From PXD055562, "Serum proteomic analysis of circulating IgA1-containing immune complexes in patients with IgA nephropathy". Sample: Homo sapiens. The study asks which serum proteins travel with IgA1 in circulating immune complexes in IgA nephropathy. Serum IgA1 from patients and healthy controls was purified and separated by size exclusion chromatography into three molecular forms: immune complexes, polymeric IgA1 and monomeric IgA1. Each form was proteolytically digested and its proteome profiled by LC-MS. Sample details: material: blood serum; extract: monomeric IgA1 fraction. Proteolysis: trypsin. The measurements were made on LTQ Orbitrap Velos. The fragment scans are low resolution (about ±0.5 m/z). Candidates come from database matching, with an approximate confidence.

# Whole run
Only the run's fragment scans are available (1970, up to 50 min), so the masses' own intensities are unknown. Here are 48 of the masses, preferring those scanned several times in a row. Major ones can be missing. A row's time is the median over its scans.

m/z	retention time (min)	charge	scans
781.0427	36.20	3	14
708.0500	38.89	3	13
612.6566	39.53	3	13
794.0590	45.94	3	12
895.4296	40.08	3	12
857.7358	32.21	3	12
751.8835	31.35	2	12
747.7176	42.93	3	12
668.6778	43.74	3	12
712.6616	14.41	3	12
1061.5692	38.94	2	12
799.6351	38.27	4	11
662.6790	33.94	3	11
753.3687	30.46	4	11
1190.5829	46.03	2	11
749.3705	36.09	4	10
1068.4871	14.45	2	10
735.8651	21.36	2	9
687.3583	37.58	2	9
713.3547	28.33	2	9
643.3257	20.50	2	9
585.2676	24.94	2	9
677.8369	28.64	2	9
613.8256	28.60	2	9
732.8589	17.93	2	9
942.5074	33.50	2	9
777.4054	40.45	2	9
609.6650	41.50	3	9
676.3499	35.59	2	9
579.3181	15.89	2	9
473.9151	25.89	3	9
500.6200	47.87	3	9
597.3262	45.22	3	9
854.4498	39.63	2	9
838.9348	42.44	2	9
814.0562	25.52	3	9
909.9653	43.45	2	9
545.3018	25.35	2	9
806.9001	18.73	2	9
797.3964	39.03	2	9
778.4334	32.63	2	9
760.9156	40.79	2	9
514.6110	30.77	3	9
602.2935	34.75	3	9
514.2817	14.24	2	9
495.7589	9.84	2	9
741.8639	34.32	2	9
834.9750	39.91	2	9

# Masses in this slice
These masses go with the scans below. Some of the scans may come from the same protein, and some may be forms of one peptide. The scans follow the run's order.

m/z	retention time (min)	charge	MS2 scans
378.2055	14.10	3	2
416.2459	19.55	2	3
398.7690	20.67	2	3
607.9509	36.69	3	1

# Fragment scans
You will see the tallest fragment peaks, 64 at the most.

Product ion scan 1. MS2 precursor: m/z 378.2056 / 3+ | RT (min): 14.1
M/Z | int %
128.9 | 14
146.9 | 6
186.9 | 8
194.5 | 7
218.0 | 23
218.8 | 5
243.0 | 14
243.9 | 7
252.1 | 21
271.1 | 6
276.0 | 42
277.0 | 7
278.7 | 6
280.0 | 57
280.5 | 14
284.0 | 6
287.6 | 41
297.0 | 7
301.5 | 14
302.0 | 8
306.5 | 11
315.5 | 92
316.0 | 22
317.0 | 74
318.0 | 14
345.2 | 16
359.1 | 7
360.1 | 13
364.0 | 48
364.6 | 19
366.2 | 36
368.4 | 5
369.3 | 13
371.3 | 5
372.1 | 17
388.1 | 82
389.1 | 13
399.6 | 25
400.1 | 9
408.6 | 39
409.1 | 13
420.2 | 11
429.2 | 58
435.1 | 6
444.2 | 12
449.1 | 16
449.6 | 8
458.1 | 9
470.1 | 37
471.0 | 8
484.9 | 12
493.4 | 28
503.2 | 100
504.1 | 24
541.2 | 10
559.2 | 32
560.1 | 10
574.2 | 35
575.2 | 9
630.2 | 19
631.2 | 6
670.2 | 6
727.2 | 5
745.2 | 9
Rank 1: GALM(+15.99)LENLQK (confidence 0.45)
Assigned peaks: y5^2 or b6^2 at 316.0; y3 at 388.1; b9-18^2 at 484.9; y8^2 at 503.2; b7 at 745.2

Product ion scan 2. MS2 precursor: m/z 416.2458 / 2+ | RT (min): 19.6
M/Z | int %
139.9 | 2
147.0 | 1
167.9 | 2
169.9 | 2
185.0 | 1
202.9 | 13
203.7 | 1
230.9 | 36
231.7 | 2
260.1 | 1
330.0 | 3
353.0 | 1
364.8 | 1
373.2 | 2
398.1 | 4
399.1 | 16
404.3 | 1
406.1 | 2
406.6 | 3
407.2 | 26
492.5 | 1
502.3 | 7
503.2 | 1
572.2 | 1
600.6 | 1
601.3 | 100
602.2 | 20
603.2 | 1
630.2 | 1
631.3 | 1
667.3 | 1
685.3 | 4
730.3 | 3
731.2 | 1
Rank 1: no peptide assigned

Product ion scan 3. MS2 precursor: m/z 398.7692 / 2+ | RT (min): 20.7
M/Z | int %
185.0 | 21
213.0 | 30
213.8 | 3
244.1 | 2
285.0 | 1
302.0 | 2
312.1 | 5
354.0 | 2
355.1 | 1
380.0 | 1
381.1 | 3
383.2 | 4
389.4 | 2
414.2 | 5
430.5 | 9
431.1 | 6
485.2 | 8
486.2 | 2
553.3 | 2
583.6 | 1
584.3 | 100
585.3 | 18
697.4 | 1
Rank 1: VIVPQLK (confidence 0.40); or VLVQIPK (confidence 0.25)
Assigned peaks for the first candidate: a2 at 185.0; b2 at 213.0; b3 at 312.1; a4 at 381.1; y4 at 485.2; y4 isotope at 486.2; y5 at 584.3; y5 isotope at 585.3

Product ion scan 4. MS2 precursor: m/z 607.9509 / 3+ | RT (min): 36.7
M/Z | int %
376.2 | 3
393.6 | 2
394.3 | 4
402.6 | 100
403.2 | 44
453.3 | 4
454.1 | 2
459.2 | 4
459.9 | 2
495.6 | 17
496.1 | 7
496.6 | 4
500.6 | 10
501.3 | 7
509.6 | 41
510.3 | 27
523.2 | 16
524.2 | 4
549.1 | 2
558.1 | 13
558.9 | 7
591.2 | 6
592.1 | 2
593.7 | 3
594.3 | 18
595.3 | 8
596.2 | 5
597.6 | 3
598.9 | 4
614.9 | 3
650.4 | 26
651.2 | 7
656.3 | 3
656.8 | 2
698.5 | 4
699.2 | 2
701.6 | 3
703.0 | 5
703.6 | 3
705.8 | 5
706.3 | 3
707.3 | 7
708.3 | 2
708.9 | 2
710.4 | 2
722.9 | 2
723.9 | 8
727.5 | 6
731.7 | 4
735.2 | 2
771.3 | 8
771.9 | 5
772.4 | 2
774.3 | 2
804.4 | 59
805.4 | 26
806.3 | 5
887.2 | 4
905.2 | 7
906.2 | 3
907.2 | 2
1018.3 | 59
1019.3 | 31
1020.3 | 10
Rank 1: AEEPAASFSQPGSMGLDK (confidence 0.90)
Assigned peaks: y8^2 at 402.6; b10-18^2 at 500.6; b10^2 at 509.6; y10^2 at 510.3; b11^2 at 558.1; y6 at 650.4; b7 at 656.3; y7 at 707.3; y7 isotope at 708.3; y8 at 804.4; y8 isotope at 805.4; b10 at 1018.3; b10 isotope at 1019.3

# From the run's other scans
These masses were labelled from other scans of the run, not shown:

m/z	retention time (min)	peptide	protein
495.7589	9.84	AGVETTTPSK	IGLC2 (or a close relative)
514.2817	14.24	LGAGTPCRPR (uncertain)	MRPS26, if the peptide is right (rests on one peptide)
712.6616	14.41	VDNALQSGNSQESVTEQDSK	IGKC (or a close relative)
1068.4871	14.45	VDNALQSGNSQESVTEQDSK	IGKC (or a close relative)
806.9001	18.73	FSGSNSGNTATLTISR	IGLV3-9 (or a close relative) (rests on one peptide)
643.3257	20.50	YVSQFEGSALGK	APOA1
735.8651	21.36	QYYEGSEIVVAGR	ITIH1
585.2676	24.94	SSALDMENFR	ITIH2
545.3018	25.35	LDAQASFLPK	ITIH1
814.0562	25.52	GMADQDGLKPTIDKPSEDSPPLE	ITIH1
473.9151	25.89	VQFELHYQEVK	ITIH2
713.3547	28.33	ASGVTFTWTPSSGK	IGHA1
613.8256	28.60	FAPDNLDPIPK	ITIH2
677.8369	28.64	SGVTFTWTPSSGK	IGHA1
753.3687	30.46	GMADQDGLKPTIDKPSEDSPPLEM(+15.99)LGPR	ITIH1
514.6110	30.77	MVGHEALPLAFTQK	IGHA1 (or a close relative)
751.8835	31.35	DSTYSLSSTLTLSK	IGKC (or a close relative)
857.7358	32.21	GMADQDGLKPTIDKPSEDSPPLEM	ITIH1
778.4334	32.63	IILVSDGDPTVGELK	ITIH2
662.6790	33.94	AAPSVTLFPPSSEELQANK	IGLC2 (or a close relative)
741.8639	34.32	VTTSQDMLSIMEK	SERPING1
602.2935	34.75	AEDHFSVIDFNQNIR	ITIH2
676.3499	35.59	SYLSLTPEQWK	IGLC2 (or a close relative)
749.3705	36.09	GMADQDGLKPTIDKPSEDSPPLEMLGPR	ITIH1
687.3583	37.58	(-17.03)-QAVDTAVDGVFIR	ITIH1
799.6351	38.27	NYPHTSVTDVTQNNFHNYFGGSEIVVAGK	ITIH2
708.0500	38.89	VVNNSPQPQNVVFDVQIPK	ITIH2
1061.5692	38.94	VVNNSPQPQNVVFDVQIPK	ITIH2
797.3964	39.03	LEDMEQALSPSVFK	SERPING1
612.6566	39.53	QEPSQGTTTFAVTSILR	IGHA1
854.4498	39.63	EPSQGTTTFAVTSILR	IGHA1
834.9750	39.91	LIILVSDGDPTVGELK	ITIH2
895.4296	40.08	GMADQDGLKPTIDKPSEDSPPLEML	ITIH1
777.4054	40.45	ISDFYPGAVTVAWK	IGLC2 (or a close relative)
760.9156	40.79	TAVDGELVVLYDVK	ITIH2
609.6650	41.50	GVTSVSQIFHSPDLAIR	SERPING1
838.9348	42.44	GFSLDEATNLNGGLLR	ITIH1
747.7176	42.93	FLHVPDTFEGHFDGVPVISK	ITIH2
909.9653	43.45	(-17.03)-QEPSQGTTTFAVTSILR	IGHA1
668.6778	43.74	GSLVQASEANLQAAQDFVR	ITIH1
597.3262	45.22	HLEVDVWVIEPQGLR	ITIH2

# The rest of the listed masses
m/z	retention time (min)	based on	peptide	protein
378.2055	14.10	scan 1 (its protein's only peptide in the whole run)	GALM(+15.99)LENLQK (only a guess)	ACIN1, if the peptide is right (rests on one peptide)
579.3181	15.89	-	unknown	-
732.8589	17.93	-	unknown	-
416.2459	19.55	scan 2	unknown	-
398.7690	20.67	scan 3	VIVPQLK (only a guess)	-
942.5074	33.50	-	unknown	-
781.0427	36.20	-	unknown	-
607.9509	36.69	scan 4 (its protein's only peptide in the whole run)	AEEPAASFSQPGSMGLDK	MCFD2 (rests on one peptide)
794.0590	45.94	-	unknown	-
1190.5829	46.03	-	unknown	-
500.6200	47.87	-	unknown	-